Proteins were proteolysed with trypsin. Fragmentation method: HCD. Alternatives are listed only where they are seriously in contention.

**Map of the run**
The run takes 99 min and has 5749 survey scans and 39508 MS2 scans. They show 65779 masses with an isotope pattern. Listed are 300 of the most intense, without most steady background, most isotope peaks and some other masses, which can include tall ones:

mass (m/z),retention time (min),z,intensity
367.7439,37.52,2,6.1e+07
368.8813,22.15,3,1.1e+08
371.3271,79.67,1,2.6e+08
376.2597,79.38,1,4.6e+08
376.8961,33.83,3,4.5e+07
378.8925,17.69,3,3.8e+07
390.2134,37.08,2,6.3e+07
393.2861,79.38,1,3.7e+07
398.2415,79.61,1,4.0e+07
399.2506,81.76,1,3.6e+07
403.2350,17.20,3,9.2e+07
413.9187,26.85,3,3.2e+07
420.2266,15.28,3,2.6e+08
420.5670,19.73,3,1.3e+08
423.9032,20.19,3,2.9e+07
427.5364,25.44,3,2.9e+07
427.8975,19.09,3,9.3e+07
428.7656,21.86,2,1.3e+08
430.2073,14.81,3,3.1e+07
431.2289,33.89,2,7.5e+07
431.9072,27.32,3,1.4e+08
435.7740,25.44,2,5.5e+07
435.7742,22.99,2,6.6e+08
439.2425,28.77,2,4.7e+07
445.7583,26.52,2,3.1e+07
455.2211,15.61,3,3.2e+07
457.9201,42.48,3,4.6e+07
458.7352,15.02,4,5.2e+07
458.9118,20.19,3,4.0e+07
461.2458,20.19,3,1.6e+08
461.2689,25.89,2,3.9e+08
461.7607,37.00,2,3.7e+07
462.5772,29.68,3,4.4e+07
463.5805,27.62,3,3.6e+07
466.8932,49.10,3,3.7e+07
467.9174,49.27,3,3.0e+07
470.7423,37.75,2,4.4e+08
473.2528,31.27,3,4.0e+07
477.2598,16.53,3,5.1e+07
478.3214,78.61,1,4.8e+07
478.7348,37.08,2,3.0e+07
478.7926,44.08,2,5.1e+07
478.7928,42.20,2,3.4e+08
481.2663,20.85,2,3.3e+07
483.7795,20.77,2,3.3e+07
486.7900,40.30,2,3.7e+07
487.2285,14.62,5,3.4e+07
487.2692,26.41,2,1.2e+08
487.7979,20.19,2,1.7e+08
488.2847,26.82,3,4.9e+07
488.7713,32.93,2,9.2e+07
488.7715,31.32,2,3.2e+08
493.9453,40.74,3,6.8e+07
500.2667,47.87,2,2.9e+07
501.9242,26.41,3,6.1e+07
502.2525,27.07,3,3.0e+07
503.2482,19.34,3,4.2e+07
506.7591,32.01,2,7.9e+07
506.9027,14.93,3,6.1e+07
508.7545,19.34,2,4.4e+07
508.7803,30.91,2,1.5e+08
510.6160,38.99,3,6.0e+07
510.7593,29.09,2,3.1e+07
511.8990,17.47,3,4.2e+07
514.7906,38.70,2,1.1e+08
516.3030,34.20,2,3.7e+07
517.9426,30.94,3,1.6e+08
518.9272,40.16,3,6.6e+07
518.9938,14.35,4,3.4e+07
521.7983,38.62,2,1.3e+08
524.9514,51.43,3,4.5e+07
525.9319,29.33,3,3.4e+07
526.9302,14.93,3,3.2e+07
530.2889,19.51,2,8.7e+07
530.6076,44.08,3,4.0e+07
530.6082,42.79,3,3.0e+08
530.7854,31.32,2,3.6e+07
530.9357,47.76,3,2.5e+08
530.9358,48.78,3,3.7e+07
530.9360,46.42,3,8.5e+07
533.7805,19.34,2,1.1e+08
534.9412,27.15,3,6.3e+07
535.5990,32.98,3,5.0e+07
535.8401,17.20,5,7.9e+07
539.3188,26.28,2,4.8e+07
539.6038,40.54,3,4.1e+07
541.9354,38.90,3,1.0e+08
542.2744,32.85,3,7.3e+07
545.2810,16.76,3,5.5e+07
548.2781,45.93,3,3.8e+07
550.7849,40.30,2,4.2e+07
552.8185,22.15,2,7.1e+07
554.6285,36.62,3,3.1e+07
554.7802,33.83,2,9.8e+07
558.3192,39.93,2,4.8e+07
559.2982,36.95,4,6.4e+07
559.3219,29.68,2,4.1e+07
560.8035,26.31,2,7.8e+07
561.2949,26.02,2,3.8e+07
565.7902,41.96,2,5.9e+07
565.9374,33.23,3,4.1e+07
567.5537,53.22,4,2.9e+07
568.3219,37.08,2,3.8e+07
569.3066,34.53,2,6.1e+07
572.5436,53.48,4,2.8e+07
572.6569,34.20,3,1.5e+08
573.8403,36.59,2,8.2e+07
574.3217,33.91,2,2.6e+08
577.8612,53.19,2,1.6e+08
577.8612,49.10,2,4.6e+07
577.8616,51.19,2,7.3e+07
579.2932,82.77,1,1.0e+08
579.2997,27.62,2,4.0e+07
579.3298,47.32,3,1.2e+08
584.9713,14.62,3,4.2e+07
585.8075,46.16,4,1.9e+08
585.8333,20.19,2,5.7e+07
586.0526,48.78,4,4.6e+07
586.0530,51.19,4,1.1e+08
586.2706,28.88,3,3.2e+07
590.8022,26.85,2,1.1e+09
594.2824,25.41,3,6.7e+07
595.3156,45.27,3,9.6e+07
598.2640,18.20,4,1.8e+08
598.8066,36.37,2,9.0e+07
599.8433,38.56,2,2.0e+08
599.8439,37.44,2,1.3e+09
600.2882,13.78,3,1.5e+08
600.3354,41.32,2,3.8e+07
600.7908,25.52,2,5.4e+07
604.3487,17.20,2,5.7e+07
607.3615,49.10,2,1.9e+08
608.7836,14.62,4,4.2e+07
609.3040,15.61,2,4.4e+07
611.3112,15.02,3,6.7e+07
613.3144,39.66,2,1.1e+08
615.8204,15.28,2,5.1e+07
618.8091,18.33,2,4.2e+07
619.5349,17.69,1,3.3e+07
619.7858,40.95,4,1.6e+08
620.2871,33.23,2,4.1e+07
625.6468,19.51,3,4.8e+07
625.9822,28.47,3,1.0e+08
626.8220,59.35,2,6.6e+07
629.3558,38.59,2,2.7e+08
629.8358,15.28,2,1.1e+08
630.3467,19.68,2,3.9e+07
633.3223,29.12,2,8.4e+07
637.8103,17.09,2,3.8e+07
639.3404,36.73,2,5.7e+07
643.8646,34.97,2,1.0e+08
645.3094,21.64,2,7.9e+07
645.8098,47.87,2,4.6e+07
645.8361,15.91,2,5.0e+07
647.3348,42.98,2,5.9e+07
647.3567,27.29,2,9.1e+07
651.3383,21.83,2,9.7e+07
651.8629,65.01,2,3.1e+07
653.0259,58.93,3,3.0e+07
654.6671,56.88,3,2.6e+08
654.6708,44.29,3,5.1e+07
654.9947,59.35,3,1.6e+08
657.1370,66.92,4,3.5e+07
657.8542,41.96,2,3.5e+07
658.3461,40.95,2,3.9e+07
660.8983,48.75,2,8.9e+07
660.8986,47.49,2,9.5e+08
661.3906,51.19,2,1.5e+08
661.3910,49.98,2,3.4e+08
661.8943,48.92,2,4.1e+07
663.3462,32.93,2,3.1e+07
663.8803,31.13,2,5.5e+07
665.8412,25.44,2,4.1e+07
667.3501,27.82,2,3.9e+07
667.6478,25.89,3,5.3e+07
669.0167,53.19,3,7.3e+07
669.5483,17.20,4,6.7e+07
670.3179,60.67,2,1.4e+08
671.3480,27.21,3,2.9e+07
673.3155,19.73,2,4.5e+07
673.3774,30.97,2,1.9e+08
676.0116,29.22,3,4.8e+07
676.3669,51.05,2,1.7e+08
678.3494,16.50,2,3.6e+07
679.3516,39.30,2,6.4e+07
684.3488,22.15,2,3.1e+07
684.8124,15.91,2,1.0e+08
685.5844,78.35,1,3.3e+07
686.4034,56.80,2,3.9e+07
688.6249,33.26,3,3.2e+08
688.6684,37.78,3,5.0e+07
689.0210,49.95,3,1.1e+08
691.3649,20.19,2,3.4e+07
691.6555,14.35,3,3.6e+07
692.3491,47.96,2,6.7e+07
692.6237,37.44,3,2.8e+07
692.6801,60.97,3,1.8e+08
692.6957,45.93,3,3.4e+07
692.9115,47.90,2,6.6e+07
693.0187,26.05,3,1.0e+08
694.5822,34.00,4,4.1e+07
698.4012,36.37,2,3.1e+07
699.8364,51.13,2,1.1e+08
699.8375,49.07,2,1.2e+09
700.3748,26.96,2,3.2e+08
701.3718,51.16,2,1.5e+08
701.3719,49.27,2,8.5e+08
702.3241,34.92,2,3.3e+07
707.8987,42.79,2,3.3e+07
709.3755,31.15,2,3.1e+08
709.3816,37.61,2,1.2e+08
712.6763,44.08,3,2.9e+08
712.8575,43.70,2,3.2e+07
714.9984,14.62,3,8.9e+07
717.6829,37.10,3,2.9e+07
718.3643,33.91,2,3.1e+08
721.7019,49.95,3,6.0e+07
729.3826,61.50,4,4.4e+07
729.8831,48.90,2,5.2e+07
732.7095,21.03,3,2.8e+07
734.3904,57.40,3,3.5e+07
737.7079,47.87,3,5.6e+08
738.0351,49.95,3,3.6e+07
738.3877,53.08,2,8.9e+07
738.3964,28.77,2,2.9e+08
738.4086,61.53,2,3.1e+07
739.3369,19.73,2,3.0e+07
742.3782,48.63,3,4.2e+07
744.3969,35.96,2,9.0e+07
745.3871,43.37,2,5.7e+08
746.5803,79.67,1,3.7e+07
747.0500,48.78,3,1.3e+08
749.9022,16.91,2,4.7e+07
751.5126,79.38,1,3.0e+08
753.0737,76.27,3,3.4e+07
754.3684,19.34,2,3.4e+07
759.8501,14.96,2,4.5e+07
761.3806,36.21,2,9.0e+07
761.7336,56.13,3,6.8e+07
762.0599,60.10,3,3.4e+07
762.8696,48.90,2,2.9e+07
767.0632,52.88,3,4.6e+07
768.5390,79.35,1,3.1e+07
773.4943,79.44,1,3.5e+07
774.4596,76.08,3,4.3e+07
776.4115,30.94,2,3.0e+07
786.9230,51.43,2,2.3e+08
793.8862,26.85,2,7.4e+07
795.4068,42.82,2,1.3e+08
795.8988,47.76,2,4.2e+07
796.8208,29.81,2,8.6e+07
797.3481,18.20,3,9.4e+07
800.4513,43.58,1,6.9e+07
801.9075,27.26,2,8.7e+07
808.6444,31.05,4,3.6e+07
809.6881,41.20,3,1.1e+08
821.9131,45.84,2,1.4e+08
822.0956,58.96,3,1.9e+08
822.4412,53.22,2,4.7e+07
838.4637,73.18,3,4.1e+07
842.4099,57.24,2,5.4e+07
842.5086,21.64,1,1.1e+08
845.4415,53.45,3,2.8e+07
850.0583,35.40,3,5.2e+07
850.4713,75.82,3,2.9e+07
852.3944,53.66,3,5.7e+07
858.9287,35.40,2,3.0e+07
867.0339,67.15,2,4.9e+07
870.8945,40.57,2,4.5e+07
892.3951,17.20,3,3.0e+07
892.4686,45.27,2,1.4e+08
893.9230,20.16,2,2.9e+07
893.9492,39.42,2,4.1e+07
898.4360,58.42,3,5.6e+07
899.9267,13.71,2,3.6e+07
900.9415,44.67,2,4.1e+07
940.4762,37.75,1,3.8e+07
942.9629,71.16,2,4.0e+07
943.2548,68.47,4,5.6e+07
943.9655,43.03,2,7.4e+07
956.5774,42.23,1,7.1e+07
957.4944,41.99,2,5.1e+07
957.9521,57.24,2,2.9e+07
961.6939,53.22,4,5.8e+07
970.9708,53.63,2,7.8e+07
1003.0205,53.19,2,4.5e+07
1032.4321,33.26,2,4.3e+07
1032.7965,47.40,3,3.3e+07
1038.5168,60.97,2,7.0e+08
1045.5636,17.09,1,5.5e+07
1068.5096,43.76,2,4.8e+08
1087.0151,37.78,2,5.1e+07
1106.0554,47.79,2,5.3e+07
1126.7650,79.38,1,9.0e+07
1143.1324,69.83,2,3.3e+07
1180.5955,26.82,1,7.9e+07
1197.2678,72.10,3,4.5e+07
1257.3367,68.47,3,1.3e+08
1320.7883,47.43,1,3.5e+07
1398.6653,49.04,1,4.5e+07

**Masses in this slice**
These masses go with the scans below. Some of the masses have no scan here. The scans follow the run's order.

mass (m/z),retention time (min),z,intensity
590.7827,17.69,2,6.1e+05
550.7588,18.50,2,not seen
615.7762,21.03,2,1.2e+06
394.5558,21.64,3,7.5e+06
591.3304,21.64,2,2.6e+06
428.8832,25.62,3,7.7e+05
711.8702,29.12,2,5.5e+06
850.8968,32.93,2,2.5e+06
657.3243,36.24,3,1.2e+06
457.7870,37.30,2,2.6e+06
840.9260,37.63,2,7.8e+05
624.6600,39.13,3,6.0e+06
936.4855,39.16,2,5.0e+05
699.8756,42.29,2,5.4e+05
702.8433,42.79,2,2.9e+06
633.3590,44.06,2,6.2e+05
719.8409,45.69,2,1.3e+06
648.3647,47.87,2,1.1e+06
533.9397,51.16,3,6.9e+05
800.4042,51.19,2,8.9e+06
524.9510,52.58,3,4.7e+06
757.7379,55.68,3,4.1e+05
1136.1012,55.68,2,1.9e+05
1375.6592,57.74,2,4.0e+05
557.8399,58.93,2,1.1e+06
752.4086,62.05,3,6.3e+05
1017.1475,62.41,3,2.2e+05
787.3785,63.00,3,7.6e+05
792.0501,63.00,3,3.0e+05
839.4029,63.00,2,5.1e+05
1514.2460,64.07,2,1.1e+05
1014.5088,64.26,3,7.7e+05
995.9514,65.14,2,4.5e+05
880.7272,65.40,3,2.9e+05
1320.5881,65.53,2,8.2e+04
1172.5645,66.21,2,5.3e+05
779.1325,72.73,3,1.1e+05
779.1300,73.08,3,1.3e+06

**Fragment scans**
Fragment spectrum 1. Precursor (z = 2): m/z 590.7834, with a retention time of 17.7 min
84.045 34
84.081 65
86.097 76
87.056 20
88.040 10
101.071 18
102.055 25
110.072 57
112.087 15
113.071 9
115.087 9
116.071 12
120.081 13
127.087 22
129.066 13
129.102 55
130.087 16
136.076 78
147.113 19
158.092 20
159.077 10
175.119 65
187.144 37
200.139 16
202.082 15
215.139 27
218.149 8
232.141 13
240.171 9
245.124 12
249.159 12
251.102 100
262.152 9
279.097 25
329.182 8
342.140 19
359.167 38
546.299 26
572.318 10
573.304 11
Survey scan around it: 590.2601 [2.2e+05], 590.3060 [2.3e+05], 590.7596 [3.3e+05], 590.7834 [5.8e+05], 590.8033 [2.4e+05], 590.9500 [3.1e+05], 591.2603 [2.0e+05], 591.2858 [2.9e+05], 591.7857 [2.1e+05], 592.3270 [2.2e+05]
Ion assignments:
147.113  y1+
218.149  y2+
279.097  b2+
129.102  y1-H2O+
130.087  y1-NH3+
200.139  y2-H2O+
88.040  a1+
251.102  a2+
84.045  imm Q-NH3
84.081  imm K-NH3
101.071  imm Q
136.076  imm Y
Peptide: DYAGDAAQK[Carbamyl]AK
Posterior probability: 0.35

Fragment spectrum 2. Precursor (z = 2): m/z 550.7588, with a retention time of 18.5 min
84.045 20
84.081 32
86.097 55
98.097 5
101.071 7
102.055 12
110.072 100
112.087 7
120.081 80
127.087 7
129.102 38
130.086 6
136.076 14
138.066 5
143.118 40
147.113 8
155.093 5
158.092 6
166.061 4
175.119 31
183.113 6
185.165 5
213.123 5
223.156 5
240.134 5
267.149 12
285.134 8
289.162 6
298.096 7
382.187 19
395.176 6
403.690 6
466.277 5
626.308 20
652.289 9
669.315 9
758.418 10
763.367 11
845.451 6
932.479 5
Ion assignments: no ion series assigned
Peptide: unidentified

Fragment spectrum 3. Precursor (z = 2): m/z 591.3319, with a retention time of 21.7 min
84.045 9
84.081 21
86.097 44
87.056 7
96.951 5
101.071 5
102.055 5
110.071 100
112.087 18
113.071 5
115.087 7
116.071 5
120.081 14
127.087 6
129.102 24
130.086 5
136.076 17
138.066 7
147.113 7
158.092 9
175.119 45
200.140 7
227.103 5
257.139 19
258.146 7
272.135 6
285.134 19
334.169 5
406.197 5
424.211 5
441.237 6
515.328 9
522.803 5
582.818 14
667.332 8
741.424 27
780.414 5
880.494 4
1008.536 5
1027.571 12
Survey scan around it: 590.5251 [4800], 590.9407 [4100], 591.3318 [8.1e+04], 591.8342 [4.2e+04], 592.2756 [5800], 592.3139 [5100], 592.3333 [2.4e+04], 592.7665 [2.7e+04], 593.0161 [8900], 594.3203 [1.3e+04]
Ion assignments:
175.119  y1+
515.328  y4+
741.424  y6+
522.803  y8++
285.134  b2+
441.237  b3+
667.332  b5+
334.169  b5++
780.414  b6+
158.092  y1-NH3+
272.135  y2-NH3+
880.494  y7-NH3+
1027.571  y8-NH3+
424.211  b3-NH3+
257.139  a2+
582.818  parent-NH3++
227.103  internal PE
84.045  imm E-H2O
86.097  imm L/I
87.056  imm N
102.055  imm E
110.071  imm H
112.087  imm R-NH3
120.081  imm F
Peptide: HFRPELLNR
Posterior probability: 0.99

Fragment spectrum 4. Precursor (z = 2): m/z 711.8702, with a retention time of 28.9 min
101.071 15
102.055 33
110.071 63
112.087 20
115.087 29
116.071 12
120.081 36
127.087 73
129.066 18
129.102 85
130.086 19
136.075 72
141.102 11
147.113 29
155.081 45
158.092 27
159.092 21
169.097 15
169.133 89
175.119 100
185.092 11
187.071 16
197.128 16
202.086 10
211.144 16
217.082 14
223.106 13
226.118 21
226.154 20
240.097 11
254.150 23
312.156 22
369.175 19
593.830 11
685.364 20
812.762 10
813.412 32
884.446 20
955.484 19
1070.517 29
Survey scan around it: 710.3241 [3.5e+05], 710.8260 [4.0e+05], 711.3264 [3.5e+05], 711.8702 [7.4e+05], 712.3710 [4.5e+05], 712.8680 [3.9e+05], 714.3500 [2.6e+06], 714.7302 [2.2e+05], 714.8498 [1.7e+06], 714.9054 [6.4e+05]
Ion assignments:
175.119  y1+
685.364  y7+
813.412  y9+
884.446  y10+
955.484  y11+
1070.517  y12+
254.150  b3+
158.092  y1-NH3+
129.102  a2+
226.154  a3+
226.118  internal GAP
312.156  internal PVD
369.175  internal GPVD
112.087  imm R-NH3
Peptide: VGPVDAAGAPLGAGDR
Posterior probability: 0.90

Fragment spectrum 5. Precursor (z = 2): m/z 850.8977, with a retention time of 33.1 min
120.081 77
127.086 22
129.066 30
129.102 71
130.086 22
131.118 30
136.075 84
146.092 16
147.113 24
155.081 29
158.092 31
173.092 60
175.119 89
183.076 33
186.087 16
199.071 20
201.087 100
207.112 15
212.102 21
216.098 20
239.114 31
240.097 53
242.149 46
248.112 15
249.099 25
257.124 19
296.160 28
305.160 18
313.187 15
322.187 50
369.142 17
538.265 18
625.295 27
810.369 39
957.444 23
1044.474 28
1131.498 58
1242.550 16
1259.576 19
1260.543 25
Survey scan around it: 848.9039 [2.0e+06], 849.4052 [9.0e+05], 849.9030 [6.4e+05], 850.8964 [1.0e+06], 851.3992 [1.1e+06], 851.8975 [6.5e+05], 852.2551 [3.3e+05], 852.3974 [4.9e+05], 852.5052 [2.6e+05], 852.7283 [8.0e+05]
Ion assignments:
175.119  y1+
322.187  y2+
538.265  y4+
625.295  y5+
810.369  y7+
957.444  y8+
1044.474  y9+
1131.498  y10+
1259.576  y11+
201.087  b2+
158.092  y1-NH3+
305.160  y2-NH3+
1242.550  y11-NH3+
183.076  b2-H2O+
296.160  b3-H2O+
173.092  a2+
186.087  internal GQ
216.098  internal QS
242.149  internal LQ
257.124  internal QQ
313.187  internal ALQ
120.081  imm F
Peptide: EALQQSSFGQSSEFR
Posterior probability: 0.99

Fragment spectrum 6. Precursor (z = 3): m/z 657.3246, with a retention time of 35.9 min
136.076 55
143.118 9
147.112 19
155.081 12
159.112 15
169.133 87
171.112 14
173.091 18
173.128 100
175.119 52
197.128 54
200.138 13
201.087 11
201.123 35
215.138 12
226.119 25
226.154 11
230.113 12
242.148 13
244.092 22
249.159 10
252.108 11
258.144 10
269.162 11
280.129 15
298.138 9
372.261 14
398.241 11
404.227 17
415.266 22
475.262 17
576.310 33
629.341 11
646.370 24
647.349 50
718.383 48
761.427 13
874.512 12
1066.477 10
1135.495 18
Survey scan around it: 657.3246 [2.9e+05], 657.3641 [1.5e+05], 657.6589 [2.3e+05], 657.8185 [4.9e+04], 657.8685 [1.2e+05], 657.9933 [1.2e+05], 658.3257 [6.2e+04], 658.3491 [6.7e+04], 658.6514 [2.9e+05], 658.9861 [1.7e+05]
Ion assignments:
175.119  y1+
404.227  y3+
475.262  y4+
576.310  y5+
647.349  y6+
718.383  y7+
201.123  b2+
1066.477  b10+
629.341  y6-H2O+
1135.495  b11-H2O+
173.128  a2+
143.118  internal VA-CO
155.081  internal AT-H2O
171.112  internal VA
173.091  internal AT
201.087  internal EA
230.113  internal TQ
242.148  internal VAA
244.092  internal NE
252.108  internal HN
258.144  internal SVA
Peptide: SLEDLHNEAGSVAATATQR
Posterior probability: 0.90

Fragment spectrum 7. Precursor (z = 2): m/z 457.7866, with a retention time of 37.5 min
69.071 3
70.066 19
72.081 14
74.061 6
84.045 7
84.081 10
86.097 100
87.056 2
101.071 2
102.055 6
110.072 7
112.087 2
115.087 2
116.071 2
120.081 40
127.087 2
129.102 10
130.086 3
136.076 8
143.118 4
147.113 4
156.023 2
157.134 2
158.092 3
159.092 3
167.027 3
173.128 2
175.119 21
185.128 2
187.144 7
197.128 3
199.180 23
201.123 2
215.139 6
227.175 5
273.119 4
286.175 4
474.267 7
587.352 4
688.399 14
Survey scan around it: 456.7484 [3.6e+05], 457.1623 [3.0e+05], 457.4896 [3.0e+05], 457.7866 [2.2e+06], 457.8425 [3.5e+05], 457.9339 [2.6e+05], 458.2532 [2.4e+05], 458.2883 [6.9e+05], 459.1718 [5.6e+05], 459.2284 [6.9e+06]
Ion assignments:
175.119  y1+
474.267  y4+
587.352  y5+
688.399  y6+
227.175  b2+
158.092  y1-NH3+
273.119  y2-NH3+
199.180  a2+
157.134  internal LA-CO
185.128  internal LA
187.144  internal IT-CO
197.128  internal IT-H2O
215.139  internal IT
286.175  internal TLA
74.061  imm T
86.097  imm L/I
112.087  imm R-NH3
Peptide: LITLALDR
Posterior probability: 0.99

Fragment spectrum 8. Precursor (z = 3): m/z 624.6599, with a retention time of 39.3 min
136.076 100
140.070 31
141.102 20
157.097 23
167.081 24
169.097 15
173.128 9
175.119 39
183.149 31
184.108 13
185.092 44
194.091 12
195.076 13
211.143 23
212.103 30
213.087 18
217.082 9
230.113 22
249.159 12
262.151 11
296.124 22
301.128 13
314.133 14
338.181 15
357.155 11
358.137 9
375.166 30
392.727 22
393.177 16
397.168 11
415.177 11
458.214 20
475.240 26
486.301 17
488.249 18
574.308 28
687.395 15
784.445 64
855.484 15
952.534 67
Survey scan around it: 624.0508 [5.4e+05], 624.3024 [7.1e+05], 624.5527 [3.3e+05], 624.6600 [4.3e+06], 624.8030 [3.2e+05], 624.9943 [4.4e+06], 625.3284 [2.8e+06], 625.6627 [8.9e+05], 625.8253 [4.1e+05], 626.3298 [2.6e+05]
Ion assignments:
175.119  y1+
338.181  y2+
475.240  y3+
574.308  y4+
687.395  y5+
784.445  y6+
392.727  y6++
855.484  y7+
952.534  y8+
230.113  b2+
393.177  b3+
458.214  y3-NH3+
212.103  b2-H2O+
213.087  b2-NH3+
375.166  b3-H2O+
488.249  b4-H2O+
141.102  internal PA-CO
157.097  internal PS-CO
167.081  internal PS-H2O
169.097  internal PA
183.149  internal LP-CO
185.092  internal PS
211.143  internal LP
217.082  internal SE
296.124  internal PSE-H2O
301.128  internal HY
314.133  internal PSE
136.076  imm Y
Peptide: QTYLPSETPAPLVHYR
Posterior probability: 0.99

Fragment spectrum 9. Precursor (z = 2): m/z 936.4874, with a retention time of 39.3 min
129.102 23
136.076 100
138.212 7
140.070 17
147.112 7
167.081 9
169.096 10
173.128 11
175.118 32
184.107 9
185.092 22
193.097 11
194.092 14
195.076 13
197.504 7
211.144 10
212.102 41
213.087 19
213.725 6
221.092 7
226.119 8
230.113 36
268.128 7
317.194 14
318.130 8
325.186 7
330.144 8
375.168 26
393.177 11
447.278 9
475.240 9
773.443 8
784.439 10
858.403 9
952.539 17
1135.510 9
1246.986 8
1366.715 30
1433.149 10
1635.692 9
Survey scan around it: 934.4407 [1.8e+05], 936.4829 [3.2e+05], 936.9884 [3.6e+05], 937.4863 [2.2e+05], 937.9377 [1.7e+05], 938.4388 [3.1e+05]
Same neutral mass as scan 8, at another charge and at about the same time. Recurring here: scan 8's b2+, b3+, y1+, y3+, y6+ and y8+.
Ion assignments:
175.118  y1+
475.240  y3+
784.439  y6+
952.539  y8+
1366.715  y12+
230.113  b2+
393.177  b3+
212.102  b2-H2O+
213.087  b2-NH3+
375.168  b3-H2O+
167.081  internal PS-H2O
169.096  internal PA
185.092  internal PS
211.144  internal LP
318.130  internal SET
136.076  imm Y
Peptide: QTYLPSETPAPLVHYR
Posterior probability: 0.90

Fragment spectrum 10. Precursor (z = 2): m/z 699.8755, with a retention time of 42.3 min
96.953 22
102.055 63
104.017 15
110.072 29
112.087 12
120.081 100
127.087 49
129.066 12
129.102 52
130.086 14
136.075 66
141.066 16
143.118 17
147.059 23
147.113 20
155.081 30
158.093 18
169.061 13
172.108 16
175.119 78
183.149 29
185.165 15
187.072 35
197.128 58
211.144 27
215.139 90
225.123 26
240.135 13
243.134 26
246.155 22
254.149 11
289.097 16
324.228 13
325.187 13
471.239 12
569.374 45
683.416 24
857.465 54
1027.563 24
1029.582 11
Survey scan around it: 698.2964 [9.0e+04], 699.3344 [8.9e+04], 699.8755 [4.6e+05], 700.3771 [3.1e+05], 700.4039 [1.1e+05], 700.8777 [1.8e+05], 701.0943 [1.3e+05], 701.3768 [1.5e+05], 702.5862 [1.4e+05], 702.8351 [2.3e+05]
Ion assignments:
175.119  y1+
246.155  y2+
569.374  y5+
683.416  y6+
857.465  y7+
1027.563  y9+
243.134  b2+
158.093  y1-NH3+
225.123  b2-H2O+
102.055  a1+
215.139  a2+
324.228  internal PII
325.187  internal NPI
112.087  imm R-NH3
Peptide: ELEGIC[Propionamide]NPIIAR
Posterior probability: 0.90

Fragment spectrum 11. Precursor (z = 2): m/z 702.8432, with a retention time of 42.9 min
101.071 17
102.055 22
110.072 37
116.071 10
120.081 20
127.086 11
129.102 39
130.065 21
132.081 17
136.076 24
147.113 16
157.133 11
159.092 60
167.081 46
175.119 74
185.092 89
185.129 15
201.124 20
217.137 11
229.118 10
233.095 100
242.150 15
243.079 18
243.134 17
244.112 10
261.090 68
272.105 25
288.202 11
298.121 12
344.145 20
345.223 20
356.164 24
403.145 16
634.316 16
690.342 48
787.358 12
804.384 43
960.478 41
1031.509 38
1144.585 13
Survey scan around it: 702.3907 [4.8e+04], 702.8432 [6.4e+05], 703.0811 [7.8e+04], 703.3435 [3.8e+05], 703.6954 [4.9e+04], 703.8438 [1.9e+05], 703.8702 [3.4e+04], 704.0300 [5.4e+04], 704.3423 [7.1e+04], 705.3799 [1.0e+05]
Ion assignments:
175.119  y1+
288.202  y2+
690.342  y5+
804.384  y6+
960.478  y8+
1031.509  y9+
1144.585  y10+
261.090  b2+
787.358  y6-NH3+
243.079  b2-H2O+
356.164  b3-H2O+
102.055  a1+
233.095  a2+
157.133  internal LA-CO
185.129  internal LA
242.150  internal LAG
244.112  internal PC[Propionamide]-CO
272.105  internal PC[Propionamide]
403.145  internal PC[Propionamide]M
Peptide: EMLAGVNPC[Propionamide]MIR
Posterior probability: 0.70

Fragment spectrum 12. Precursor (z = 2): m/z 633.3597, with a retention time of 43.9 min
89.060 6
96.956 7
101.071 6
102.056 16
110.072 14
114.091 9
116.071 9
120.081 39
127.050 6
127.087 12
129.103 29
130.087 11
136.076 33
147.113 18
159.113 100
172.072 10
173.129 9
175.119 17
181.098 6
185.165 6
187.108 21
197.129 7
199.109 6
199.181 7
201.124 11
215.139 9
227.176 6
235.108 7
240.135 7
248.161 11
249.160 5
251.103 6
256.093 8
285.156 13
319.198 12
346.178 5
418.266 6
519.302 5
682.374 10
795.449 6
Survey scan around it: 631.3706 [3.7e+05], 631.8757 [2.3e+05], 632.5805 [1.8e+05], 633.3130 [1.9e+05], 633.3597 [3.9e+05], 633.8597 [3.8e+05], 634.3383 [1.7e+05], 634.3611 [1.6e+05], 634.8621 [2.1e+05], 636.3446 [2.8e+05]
Ion assignments:
147.113  y1+
248.161  y2+
319.198  y3+
418.266  y4+
682.374  y6+
187.108  b2+
129.103  y1-H2O+
130.087  y1-NH3+
159.113  a2+
172.072  internal GN
173.129  internal TV-CO
199.181  internal LI-CO
201.124  internal TV
227.176  internal LI
285.156  internal GNL
136.076  imm Y
Peptide: SVGNLIYTVATK
Posterior probability: 0.98

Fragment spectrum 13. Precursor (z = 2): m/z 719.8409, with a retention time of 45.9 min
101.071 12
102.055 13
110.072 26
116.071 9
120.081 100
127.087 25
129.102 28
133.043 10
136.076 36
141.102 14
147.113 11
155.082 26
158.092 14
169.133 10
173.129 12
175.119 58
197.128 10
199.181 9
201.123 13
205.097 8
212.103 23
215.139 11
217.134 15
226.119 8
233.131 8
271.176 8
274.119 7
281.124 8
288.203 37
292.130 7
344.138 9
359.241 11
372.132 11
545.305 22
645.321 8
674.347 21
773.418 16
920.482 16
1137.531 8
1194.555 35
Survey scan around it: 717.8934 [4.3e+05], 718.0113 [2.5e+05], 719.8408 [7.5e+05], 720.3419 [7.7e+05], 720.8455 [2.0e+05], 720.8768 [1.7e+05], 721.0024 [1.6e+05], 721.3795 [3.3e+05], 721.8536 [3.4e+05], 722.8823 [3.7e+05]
Ion assignments:
175.119  y1+
288.203  y2+
359.241  y3+
545.305  y5+
674.347  y6+
773.418  y7+
920.482  y8+
1137.531  y10+
1194.555  y11+
158.092  y1-NH3+
271.176  y2-NH3+
217.134  a2+
127.087  internal PG-CO
155.082  internal PG
212.103  internal PGG
372.132  internal PGGC[Carbamidomethyl]
102.055  imm E
120.081  imm F
133.043  imm C(cam)
Peptide: FPGGC[Carbamidomethyl]FVEGEALR
Posterior probability: 0.99

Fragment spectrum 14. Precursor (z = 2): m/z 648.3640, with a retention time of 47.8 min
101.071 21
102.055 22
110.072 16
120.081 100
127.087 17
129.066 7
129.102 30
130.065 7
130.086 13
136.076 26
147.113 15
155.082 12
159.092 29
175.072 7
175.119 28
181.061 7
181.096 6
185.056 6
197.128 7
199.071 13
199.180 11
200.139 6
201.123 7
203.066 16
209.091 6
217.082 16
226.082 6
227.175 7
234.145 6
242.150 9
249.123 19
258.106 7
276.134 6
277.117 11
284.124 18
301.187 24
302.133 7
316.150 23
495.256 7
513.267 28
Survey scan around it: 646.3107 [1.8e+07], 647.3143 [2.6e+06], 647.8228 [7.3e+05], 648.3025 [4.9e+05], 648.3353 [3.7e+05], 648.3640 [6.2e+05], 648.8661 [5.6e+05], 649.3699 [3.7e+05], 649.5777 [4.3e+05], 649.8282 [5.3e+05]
Ion assignments:
147.113  y1+
301.187  y3+
513.267  y5+
203.066  b2+
316.150  b3+
129.102  y1-H2O+
130.086  y1-NH3+
185.056  b2-H2O+
175.072  a2+
101.071  imm Q
Peptide: SDILIQIPN[Deamidated]GPK
Posterior probability: 0.70

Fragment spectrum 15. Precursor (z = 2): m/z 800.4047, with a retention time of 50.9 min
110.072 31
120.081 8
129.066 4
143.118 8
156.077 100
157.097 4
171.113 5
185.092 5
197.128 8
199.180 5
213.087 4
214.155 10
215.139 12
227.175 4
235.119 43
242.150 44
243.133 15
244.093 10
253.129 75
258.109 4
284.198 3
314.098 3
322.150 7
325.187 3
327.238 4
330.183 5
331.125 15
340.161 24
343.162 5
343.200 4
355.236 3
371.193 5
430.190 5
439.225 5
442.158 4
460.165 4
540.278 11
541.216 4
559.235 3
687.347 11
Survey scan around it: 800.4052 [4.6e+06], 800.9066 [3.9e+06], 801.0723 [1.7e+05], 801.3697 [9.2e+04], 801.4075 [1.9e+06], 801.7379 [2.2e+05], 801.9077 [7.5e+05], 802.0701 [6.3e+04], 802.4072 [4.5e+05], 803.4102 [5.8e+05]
Ion assignments:
156.077  y1+
253.129  y2+
340.161  y3+
439.225  y4+
540.278  y5+
687.347  y6+
129.066  b2+
242.150  b3+
355.236  b4+
235.119  y2-H2O+
322.150  y3-H2O+
214.155  a3+
327.238  a4+
143.118  internal GI-CO
157.097  internal SP-CO
171.113  internal GI
185.092  internal SP
199.180  internal IL-CO
215.139  internal LE-CO
227.175  internal IL
243.133  internal LE
244.093  internal DQ
284.198  internal GIL
331.125  internal SDQ
343.162  internal DQV
430.190  internal SDQV
460.165  internal ESDQ
110.072  imm H
120.081  imm F
Peptide: AGILESDQVFTVSPH
Posterior probability: 0.99

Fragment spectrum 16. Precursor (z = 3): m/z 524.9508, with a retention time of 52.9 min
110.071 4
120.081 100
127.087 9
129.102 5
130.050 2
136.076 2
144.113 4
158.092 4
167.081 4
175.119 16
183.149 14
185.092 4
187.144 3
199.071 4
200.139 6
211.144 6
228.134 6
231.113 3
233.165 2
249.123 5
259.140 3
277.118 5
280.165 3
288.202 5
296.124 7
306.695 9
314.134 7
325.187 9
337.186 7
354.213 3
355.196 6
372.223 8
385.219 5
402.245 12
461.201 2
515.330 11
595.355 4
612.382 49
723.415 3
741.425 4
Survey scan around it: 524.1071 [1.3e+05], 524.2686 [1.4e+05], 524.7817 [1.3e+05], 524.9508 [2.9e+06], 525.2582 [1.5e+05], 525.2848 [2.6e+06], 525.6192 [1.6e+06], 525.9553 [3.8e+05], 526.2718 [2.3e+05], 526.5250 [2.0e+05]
Ion assignments:
175.119  y1+
288.202  y2+
402.245  y3+
515.330  y4+
612.382  y5+
306.695  y5++
741.425  y6+
259.140  b2+
372.223  b3+
158.092  y1-NH3+
385.219  y3-NH3+
595.355  y5-NH3+
723.415  y6-H2O+
354.213  b3-H2O+
355.196  b3-NH3+
144.113  a1+
167.081  internal PS-H2O
183.149  internal LP-CO
185.092  internal PS
200.139  internal IN-CO
211.144  internal LP
228.134  internal IN
249.123  internal EF-CO
277.118  internal EF
296.124  internal PSE-H2O
314.134  internal PSE
325.187  internal PIN
461.201  internal PSEF
120.081  imm F
Peptide: K[Carbamyl]SLPSEFEPINLR
Posterior probability: 0.55
Not ruled out: [Carbamyl]-KSLPSEFEPINLR, 0.35

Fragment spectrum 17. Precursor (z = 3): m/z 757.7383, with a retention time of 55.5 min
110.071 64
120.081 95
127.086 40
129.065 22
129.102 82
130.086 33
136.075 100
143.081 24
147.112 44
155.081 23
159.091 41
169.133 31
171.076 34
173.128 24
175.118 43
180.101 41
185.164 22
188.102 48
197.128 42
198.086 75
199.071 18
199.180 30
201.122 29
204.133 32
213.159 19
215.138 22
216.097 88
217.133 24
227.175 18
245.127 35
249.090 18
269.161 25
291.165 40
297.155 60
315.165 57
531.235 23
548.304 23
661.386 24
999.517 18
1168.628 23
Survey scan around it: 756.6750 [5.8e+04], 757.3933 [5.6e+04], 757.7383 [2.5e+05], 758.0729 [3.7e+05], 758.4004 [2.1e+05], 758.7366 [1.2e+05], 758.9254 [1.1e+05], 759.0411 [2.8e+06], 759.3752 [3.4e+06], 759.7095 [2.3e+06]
Ion assignments:
147.112  y1+
204.133  y2+
291.165  y3+
548.304  y6+
661.386  y7+
1168.628  y12+
216.097  b2+
315.165  b3+
129.102  y1-H2O+
130.086  y1-NH3+
198.086  b2-H2O+
199.071  b2-NH3+
297.155  b3-H2O+
188.102  a2+
129.065  internal GA
173.128  internal TV-CO
185.164  internal VI-CO
199.180  internal II-CO
201.122  internal TV
213.159  internal VI
227.175  internal II
249.090  internal M[Oxidation]T
110.071  imm H
Peptide: NTVIIM[Oxidation]TSNLGAEHLLSGLSGK
Posterior probability: 0.90

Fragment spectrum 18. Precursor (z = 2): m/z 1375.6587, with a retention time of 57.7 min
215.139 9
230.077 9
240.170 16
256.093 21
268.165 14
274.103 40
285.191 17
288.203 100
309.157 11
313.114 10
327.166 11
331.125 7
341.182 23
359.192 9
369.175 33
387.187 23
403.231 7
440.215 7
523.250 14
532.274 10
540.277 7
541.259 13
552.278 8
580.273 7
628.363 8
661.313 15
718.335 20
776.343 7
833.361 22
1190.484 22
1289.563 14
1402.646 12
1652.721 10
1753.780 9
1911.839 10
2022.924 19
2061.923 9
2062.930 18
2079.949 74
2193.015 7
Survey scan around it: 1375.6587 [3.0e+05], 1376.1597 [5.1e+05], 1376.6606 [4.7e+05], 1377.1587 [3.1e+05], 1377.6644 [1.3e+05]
Ion assignments: no ion series assigned
Peptide: none found

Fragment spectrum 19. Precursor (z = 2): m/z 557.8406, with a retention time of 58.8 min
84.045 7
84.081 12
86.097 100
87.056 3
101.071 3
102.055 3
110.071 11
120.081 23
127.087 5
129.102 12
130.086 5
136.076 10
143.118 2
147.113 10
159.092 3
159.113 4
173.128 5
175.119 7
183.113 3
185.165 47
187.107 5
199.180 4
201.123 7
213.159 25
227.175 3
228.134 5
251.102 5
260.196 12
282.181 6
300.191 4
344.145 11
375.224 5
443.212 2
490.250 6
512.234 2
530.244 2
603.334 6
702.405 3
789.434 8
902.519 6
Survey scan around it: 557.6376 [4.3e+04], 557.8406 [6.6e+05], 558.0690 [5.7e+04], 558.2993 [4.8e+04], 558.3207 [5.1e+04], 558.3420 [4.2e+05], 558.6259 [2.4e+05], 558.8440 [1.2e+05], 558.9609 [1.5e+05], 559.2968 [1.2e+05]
Ion assignments:
147.113  y1+
260.196  y2+
375.224  y3+
490.250  y4+
603.334  y5+
702.405  y6+
789.434  y7+
902.519  y8+
213.159  b2+
129.102  y1-H2O+
130.086  y1-NH3+
185.165  a2+
159.113  internal SV-CO
173.128  internal LS-CO
183.113  internal LS-H2O
187.107  internal SV
199.180  internal LL-CO
201.123  internal LS
227.175  internal LL
282.181  internal LSV-H2O
300.191  internal LSV
344.145  internal LDD
443.212  internal VLDD
84.081  imm K-NH3
86.097  imm L/I
Peptide: VLLSVLDDLK
Posterior probability: 0.99

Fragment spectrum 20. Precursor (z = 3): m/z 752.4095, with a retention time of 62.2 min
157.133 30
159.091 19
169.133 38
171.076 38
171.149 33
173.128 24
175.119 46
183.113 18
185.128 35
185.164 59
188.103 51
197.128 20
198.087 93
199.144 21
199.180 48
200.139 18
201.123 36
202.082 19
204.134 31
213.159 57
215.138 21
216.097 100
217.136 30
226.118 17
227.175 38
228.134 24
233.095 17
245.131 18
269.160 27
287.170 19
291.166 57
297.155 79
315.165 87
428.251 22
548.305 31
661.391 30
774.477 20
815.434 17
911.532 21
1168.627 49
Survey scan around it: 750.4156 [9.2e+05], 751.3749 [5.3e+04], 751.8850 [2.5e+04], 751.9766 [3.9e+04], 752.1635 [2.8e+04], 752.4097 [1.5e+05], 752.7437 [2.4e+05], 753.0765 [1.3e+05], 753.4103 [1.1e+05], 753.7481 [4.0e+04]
Compared with scan 17, the neutral mass is about 15.99 Da lighter. Recurring here: that scan's b2+, b3+, y2+, y3+, y6+, y7+ and y12+.
Ion assignments:
204.134  y2+
291.166  y3+
548.305  y6+
661.391  y7+
774.477  y8+
911.532  y9+
1168.627  y12+
216.097  b2+
315.165  b3+
428.251  b4+
198.087  b2-H2O+
297.155  b3-H2O+
188.103  a2+
287.170  a3+
173.128  internal TV-CO
183.113  internal TV-H2O
185.164  internal VI-CO
199.180  internal II-CO
200.139  internal NL-CO
201.123  internal TV
202.082  internal SN
213.159  internal VI
217.136  internal IM-CO
227.175  internal II
228.134  internal NL
233.095  internal MT
245.131  internal IM
Peptide: NTVIIMTSNLGAEHLLSGLSGK
Posterior probability: 0.90

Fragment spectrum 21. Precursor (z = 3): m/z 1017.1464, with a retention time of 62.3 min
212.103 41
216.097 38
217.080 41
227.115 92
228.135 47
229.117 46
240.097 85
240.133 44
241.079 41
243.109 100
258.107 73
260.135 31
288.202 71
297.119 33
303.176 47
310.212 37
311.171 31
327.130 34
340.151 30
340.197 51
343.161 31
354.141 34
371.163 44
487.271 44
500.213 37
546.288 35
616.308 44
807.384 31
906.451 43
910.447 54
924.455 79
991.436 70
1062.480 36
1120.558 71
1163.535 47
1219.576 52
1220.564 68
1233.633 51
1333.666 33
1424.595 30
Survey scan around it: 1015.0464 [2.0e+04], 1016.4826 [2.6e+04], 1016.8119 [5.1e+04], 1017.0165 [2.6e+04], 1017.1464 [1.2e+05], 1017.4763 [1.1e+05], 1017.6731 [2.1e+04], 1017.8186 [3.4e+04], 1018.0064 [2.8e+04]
Ion assignments:
288.202  y2+
546.288  y4+
991.436  y8+
1062.480  y9+
1163.535  y10+
1424.595  y12+
1220.564  y21++
924.455  b9+
1120.558  b11+
807.384  b8-H2O+
906.451  b9-H2O+
310.212  internal PVL
Peptide: FGPHLGDTVPVLIN[Deamidated]YC[Carbamidomethyl]TTASENDEELR at M+1
Posterior probability: 0.85

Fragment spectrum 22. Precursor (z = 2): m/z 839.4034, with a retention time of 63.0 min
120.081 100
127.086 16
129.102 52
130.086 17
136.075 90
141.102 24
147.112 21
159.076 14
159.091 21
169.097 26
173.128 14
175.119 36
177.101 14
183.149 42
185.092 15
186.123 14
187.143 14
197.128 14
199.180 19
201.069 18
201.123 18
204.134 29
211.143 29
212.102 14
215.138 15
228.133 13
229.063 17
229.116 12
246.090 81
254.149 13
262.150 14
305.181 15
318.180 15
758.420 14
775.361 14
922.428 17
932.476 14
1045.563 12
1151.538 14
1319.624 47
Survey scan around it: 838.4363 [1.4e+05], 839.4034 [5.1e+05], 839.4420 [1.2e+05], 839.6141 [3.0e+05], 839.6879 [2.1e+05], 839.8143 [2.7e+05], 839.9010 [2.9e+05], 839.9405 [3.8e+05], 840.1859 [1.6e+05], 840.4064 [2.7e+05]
Ion assignments:
175.119  y1+
775.361  y6+
922.428  y7+
1151.538  y9+
1319.624  y11+
246.090  b2+
229.063  b2-NH3+
120.081  imm F
159.091  imm W
Peptide: MNIPATQFGNWGWR
Posterior probability: 0.90

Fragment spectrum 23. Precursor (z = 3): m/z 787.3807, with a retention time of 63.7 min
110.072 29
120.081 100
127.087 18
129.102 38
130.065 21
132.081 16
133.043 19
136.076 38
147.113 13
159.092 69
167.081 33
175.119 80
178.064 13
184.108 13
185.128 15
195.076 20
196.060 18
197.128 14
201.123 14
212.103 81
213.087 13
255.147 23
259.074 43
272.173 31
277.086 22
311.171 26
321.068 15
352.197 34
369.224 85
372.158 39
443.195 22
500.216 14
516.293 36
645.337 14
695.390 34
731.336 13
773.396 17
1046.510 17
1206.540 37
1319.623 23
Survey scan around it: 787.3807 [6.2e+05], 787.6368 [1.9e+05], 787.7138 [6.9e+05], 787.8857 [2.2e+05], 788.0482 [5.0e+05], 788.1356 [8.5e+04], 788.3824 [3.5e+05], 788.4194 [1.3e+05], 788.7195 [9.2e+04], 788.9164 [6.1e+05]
Ion assignments:
175.119  y1+
272.173  y2+
369.224  y3+
516.293  y4+
645.337  y5+
773.396  y6+
1046.510  y8+
1206.540  y9+
1319.623  y10+
277.086  b2+
731.336  b7+
255.147  y2-NH3+
352.197  y3-NH3+
213.087  b2-CH4SO+
259.074  b2-H2O+
372.158  b3-H2O+
443.195  b4-H2O+
500.216  b5-H2O+
184.108  internal NP-CO
185.128  internal LA
212.103  internal NP
311.171  internal VNP
321.068  internal C[Carbamidomethyl]C[Carbamidomethyl]
120.081  imm F
133.043  imm C(cam)
Peptide: EM[Oxidation]LAGVNPNVIC[Carbamidomethyl]C[Carbamidomethyl]LQEFPPR
Posterior probability: 0.99

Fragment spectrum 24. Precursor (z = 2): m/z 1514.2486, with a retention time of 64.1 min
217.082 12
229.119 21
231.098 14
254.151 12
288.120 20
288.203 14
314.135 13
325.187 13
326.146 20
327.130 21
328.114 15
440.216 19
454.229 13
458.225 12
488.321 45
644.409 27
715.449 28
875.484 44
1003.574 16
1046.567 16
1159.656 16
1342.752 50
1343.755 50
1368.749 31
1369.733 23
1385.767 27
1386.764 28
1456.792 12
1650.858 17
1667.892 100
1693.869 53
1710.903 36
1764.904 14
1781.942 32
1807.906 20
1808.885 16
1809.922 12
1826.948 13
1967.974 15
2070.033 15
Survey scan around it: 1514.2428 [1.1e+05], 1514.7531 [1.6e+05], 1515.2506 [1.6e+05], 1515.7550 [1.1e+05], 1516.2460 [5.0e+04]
Ion assignments: no ion series assigned
Peptide: no peptide assigned

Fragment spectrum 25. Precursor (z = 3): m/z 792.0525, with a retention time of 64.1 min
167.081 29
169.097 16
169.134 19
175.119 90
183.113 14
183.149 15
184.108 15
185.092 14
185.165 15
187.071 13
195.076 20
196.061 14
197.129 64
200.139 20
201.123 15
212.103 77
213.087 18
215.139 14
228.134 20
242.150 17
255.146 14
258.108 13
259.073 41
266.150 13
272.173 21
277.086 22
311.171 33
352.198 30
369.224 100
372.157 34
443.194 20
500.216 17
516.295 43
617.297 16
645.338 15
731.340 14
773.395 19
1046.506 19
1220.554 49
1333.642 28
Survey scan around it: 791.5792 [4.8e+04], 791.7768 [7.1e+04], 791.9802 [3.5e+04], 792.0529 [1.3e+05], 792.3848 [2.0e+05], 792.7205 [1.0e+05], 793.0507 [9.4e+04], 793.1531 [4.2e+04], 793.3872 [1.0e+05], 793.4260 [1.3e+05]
Ion assignments: no ion series assigned
Peptide: none found

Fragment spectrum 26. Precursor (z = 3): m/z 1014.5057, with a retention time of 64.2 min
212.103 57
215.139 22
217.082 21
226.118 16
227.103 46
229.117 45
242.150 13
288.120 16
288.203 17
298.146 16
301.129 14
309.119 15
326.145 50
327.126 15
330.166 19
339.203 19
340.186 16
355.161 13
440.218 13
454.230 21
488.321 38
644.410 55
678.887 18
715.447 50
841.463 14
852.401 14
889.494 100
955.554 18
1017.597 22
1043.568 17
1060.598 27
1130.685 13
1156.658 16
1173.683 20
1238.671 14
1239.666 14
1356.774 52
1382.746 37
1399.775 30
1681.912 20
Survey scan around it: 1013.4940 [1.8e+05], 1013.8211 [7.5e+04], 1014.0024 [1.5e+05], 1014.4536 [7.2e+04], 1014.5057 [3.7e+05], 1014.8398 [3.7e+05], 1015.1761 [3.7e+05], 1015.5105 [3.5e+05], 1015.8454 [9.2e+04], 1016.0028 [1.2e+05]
Ion assignments:
288.203  y2+
488.321  y4+
644.410  y6+
715.447  y7+
1060.598  y9+
1173.683  y10+
1399.775  y12+
229.117  b2+
1043.568  y9-NH3+
1156.658  y10-NH3+
1382.746  y12-NH3+
242.150  internal AGL
288.120  internal SEA
326.145  internal NPN
340.186  internal PEL
454.230  internal NPEL
Peptide: VESEAGLTETWNPNNPELK[Carbamidomethyl]C[Carbamidomethyl]AGVSLIR
Posterior probability: 0.40

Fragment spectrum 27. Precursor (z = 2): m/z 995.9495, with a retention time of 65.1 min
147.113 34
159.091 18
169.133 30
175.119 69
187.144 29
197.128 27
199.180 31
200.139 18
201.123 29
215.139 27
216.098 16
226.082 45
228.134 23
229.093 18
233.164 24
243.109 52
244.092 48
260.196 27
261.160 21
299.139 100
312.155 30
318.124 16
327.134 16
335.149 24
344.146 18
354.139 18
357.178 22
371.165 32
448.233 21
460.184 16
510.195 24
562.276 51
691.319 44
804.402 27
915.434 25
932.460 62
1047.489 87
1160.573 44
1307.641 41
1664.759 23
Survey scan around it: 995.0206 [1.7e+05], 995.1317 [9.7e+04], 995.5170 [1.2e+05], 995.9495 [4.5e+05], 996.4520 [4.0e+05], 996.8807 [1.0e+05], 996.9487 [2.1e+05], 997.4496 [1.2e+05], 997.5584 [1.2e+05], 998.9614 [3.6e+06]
Ion assignments:
175.119  y1+
335.149  y2+
448.233  y3+
562.276  y4+
691.319  y5+
804.402  y6+
932.460  y7+
1047.489  y8+
1160.573  y9+
1307.641  y10+
1664.759  y14+
327.134  b2+
318.124  y2-NH3+
915.434  y7-NH3+
299.139  a2+
200.139  internal NL-CO
216.098  internal NE-CO
226.082  internal NE-H2O
228.134  internal NL
229.093  internal GGN
233.164  internal FI-CO
244.092  internal NE
261.160  internal FI
357.178  internal IDQ
Peptide: YYGGNEFIDQIENLC[Carbamidomethyl]R
Posterior probability: 0.99

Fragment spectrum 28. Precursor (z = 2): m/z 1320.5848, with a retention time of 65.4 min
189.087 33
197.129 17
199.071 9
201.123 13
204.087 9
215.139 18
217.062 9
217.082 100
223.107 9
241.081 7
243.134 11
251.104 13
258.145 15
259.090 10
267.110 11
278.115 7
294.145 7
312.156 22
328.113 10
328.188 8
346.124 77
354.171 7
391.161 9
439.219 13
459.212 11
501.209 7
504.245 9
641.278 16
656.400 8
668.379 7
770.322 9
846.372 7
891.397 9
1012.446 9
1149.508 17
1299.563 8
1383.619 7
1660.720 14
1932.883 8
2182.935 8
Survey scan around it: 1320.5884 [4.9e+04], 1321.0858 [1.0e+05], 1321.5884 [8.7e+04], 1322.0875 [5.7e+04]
Ion assignments:
439.219  y3+
641.278  y5+
770.322  y6+
1012.446  y8+
1149.508  y9+
1383.619  y11+
1660.720  y13+
217.082  b2+
346.124  b3+
459.212  b4+
258.145  y2-H2O+
199.071  b2-H2O+
328.113  b3-H2O+
189.087  a2+
197.129  internal TL-H2O
201.123  internal IS
215.139  internal TL
223.107  internal SY-CO
243.134  internal EI
251.104  internal SY
267.110  internal HE
278.115  internal YN
501.209  internal SFHE
Peptide: SEEISYGTLYNSFHELESDYEK
Posterior probability: 0.90

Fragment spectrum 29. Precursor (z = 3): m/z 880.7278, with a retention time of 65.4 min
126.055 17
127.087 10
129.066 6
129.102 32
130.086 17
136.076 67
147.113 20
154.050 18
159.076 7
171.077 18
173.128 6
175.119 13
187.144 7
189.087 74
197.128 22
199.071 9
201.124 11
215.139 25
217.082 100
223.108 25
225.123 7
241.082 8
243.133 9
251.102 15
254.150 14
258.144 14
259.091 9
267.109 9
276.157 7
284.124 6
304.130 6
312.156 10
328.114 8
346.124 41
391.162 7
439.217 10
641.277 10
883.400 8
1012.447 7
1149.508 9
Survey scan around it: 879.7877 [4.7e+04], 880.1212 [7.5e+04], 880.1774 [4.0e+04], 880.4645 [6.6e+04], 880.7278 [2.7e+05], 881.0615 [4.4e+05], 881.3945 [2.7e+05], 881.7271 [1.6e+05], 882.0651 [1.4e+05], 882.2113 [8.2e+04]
Same neutral mass as scan 28, at another charge and at about the same time. Shared peaks include scan 28's b2+, b3+, y3+, y5+, y8+ and y9+.
Ion assignments:
147.113  y1+
276.157  y2+
439.217  y3+
641.277  y5+
883.400  y7+
1012.447  y8+
1149.508  y9+
217.082  b2+
346.124  b3+
129.102  y1-H2O+
130.086  y1-NH3+
258.144  y2-H2O+
199.071  b2-H2O+
328.114  b3-H2O+
189.087  a2+
159.076  internal GT
173.128  internal IS-CO
187.144  internal TL-CO
197.128  internal TL-H2O
201.124  internal IS
215.139  internal TL
223.108  internal SY-CO
225.123  internal EI-H2O
241.082  internal EE-H2O
243.133  internal EI
251.102  internal SY
259.091  internal EE
267.109  internal HE
136.076  imm Y
Peptide: SEEISYGTLYNSFHELESDYEK
Posterior probability: 0.90

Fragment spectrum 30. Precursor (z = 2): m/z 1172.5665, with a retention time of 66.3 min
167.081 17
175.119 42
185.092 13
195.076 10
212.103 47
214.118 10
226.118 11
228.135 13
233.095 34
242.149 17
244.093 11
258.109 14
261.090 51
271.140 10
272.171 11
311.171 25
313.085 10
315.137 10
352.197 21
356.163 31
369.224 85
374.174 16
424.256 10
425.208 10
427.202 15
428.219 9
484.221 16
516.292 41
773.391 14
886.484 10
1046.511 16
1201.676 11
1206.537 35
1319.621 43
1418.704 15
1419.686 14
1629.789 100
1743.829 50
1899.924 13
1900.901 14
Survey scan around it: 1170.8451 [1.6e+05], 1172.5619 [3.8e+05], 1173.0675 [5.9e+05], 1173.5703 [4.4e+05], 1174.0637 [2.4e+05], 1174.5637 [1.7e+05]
Relative to scan 23, the neutral mass is about 16.00 Da lighter. Shared peaks include scan 23's y1+, y2+, y3+, y4+, y6+, y8+, y9+ and y10+. Moved by the same mass: scan 23's b2+ to 261.090.
Ion assignments:
175.119  y1+
272.171  y2+
369.224  y3+
516.292  y4+
773.391  y6+
886.484  y7+
1046.511  y8+
1206.537  y9+
1319.621  y10+
1629.789  y13+
1743.829  y14+
1899.924  y16+
261.090  b2+
374.174  b3+
352.197  y3-NH3+
356.163  b3-H2O+
427.202  b4-H2O+
484.221  b5-H2O+
233.095  a2+
212.103  internal NP
214.118  internal VN
228.135  internal AGV
242.149  internal LQ
258.109  internal QE
271.140  internal GVN
311.171  internal VNP
424.256  internal PNVI
Peptide: EMLAGVNPNVIC[Carbamidomethyl]C[Carbamidomethyl]LQEFPPR
Posterior probability: 0.99

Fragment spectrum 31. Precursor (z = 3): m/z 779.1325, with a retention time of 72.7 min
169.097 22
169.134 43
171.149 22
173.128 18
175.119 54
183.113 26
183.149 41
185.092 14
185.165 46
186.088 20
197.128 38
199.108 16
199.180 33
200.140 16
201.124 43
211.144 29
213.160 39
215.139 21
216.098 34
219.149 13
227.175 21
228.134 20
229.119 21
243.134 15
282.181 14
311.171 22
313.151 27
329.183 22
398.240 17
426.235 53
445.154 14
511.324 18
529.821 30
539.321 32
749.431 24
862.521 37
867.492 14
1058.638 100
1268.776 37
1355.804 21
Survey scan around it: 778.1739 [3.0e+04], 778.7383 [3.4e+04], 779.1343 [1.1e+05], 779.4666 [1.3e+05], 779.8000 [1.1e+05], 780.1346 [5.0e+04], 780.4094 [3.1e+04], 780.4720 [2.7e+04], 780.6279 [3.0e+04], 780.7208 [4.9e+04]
Ion assignments:
175.119  y1+
749.431  y5+
862.521  y6+
1058.638  y8+
529.821  y8++
1268.776  y10+
1355.804  y11+
211.144  b2+
426.235  b4+
539.321  b5+
867.492  b8+
183.149  a2+
398.240  a4+
511.324  a5+
169.134  internal PV-CO
173.128  internal LS-CO
183.113  internal LS-H2O
185.092  internal SP
185.165  internal VL-CO
197.128  internal PV
199.108  internal PT
199.180  internal IL-CO
200.140  internal NI-CO
201.124  internal LS
213.160  internal VL
215.139  internal EI-CO
216.098  internal TN
227.175  internal IL
228.134  internal NI
243.134  internal EI
311.171  internal TNI-H2O
313.151  internal PTN
329.183  internal TNI
Peptide: LPTNILSQISPLPVLK[Carbamidomethyl]EIFR
Posterior probability: 0.60
Not ruled out: LPTNILSQISPLPVLKE[Carbamidomethyl]IFR, 0.15

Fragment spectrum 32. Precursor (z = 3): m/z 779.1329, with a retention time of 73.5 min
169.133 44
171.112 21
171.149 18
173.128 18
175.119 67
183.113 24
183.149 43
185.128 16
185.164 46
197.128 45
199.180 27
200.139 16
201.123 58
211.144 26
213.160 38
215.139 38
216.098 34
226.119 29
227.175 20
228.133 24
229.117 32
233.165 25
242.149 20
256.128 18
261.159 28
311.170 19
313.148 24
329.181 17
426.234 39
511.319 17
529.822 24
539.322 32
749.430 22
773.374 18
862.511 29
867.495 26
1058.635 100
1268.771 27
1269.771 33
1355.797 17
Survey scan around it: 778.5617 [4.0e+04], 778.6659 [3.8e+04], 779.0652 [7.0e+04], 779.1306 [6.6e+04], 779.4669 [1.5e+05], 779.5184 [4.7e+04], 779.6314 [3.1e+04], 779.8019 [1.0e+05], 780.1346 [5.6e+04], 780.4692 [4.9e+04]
Ion assignments:
175.119  y1+
749.430  y5+
862.511  y6+
1058.635  y8+
529.822  y8++
1268.771  y10+
1355.797  y11+
211.144  b2+
426.234  b4+
539.322  b5+
867.495  b8+
183.149  a2+
311.170  internal TNI-H2O
313.148  internal PTN
329.181  internal TNI
1269.771  y10+ isotope
Peptide: LPTNILSQISPLPVLK[Carbamidomethyl]EIFR
Posterior probability: 0.60
Not ruled out: LPTNILSQISPLPVLKE[Carbamidomethyl]IFR, 0.15

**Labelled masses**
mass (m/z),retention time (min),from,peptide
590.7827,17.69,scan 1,DYAGDAAQK[Carbamyl]AK (only a guess)
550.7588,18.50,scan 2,not assigned
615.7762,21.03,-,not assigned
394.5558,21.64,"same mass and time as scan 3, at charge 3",HFRPELLNR
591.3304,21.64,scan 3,HFRPELLNR
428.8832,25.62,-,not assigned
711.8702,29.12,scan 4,VGPVDAAGAPLGAGDR
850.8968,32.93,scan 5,EALQQSSFGQSSEFR
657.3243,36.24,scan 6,SLEDLHNEAGSVAATATQR
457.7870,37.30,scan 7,LITLALDR
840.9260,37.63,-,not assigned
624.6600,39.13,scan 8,QTYLPSETPAPLVHYR
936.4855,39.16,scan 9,QTYLPSETPAPLVHYR
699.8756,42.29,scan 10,ELEGIC[Propionamide]NPIIAR
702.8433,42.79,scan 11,EMLAGVNPC[Propionamide]MIR (uncertain)
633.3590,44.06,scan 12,SVGNLIYTVATK
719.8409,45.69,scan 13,FPGGC[Carbamidomethyl]FVEGEALR
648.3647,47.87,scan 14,SDILIQIPN[Deamidated]GPK (uncertain)
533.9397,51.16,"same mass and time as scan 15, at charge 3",AGILESDQVFTVSPH
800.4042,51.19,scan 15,AGILESDQVFTVSPH
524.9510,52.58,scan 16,K[Carbamyl]SLPSEFEPINLR (site uncertain)
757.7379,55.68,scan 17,NTVIIM[Oxidation]TSNLGAEHLLSGLSGK
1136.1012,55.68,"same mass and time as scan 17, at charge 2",NTVIIM[Oxidation]TSNLGAEHLLSGLSGK
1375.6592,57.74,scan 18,not assigned
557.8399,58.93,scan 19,VLLSVLDDLK
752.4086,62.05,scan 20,NTVIIMTSNLGAEHLLSGLSGK
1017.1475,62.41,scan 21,FGPHLGDTVPVLIN[Deamidated]YC[Carbamidomethyl]TTASENDEELR at M+1
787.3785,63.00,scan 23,EM[Oxidation]LAGVNPNVIC[Carbamidomethyl]C[Carbamidomethyl]LQEFPPR
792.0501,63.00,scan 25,not assigned
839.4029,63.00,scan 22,MNIPATQFGNWGWR
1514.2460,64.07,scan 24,not assigned
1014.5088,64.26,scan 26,VESEAGLTETWNPNNPELK[Carbamidomethyl]C[Carbamidomethyl]AGVSLIR (only a guess)
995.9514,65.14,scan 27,YYGGNEFIDQIENLC[Carbamidomethyl]R
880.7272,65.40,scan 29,SEEISYGTLYNSFHELESDYEK
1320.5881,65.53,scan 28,SEEISYGTLYNSFHELESDYEK
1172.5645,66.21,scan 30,EMLAGVNPNVIC[Carbamidomethyl]C[Carbamidomethyl]LQEFPPR
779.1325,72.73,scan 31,LPTNILSQISPLPVLK[Carbamidomethyl]EIFR (uncertain)
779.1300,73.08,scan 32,LPTNILSQISPLPVLK[Carbamidomethyl]EIFR (uncertain)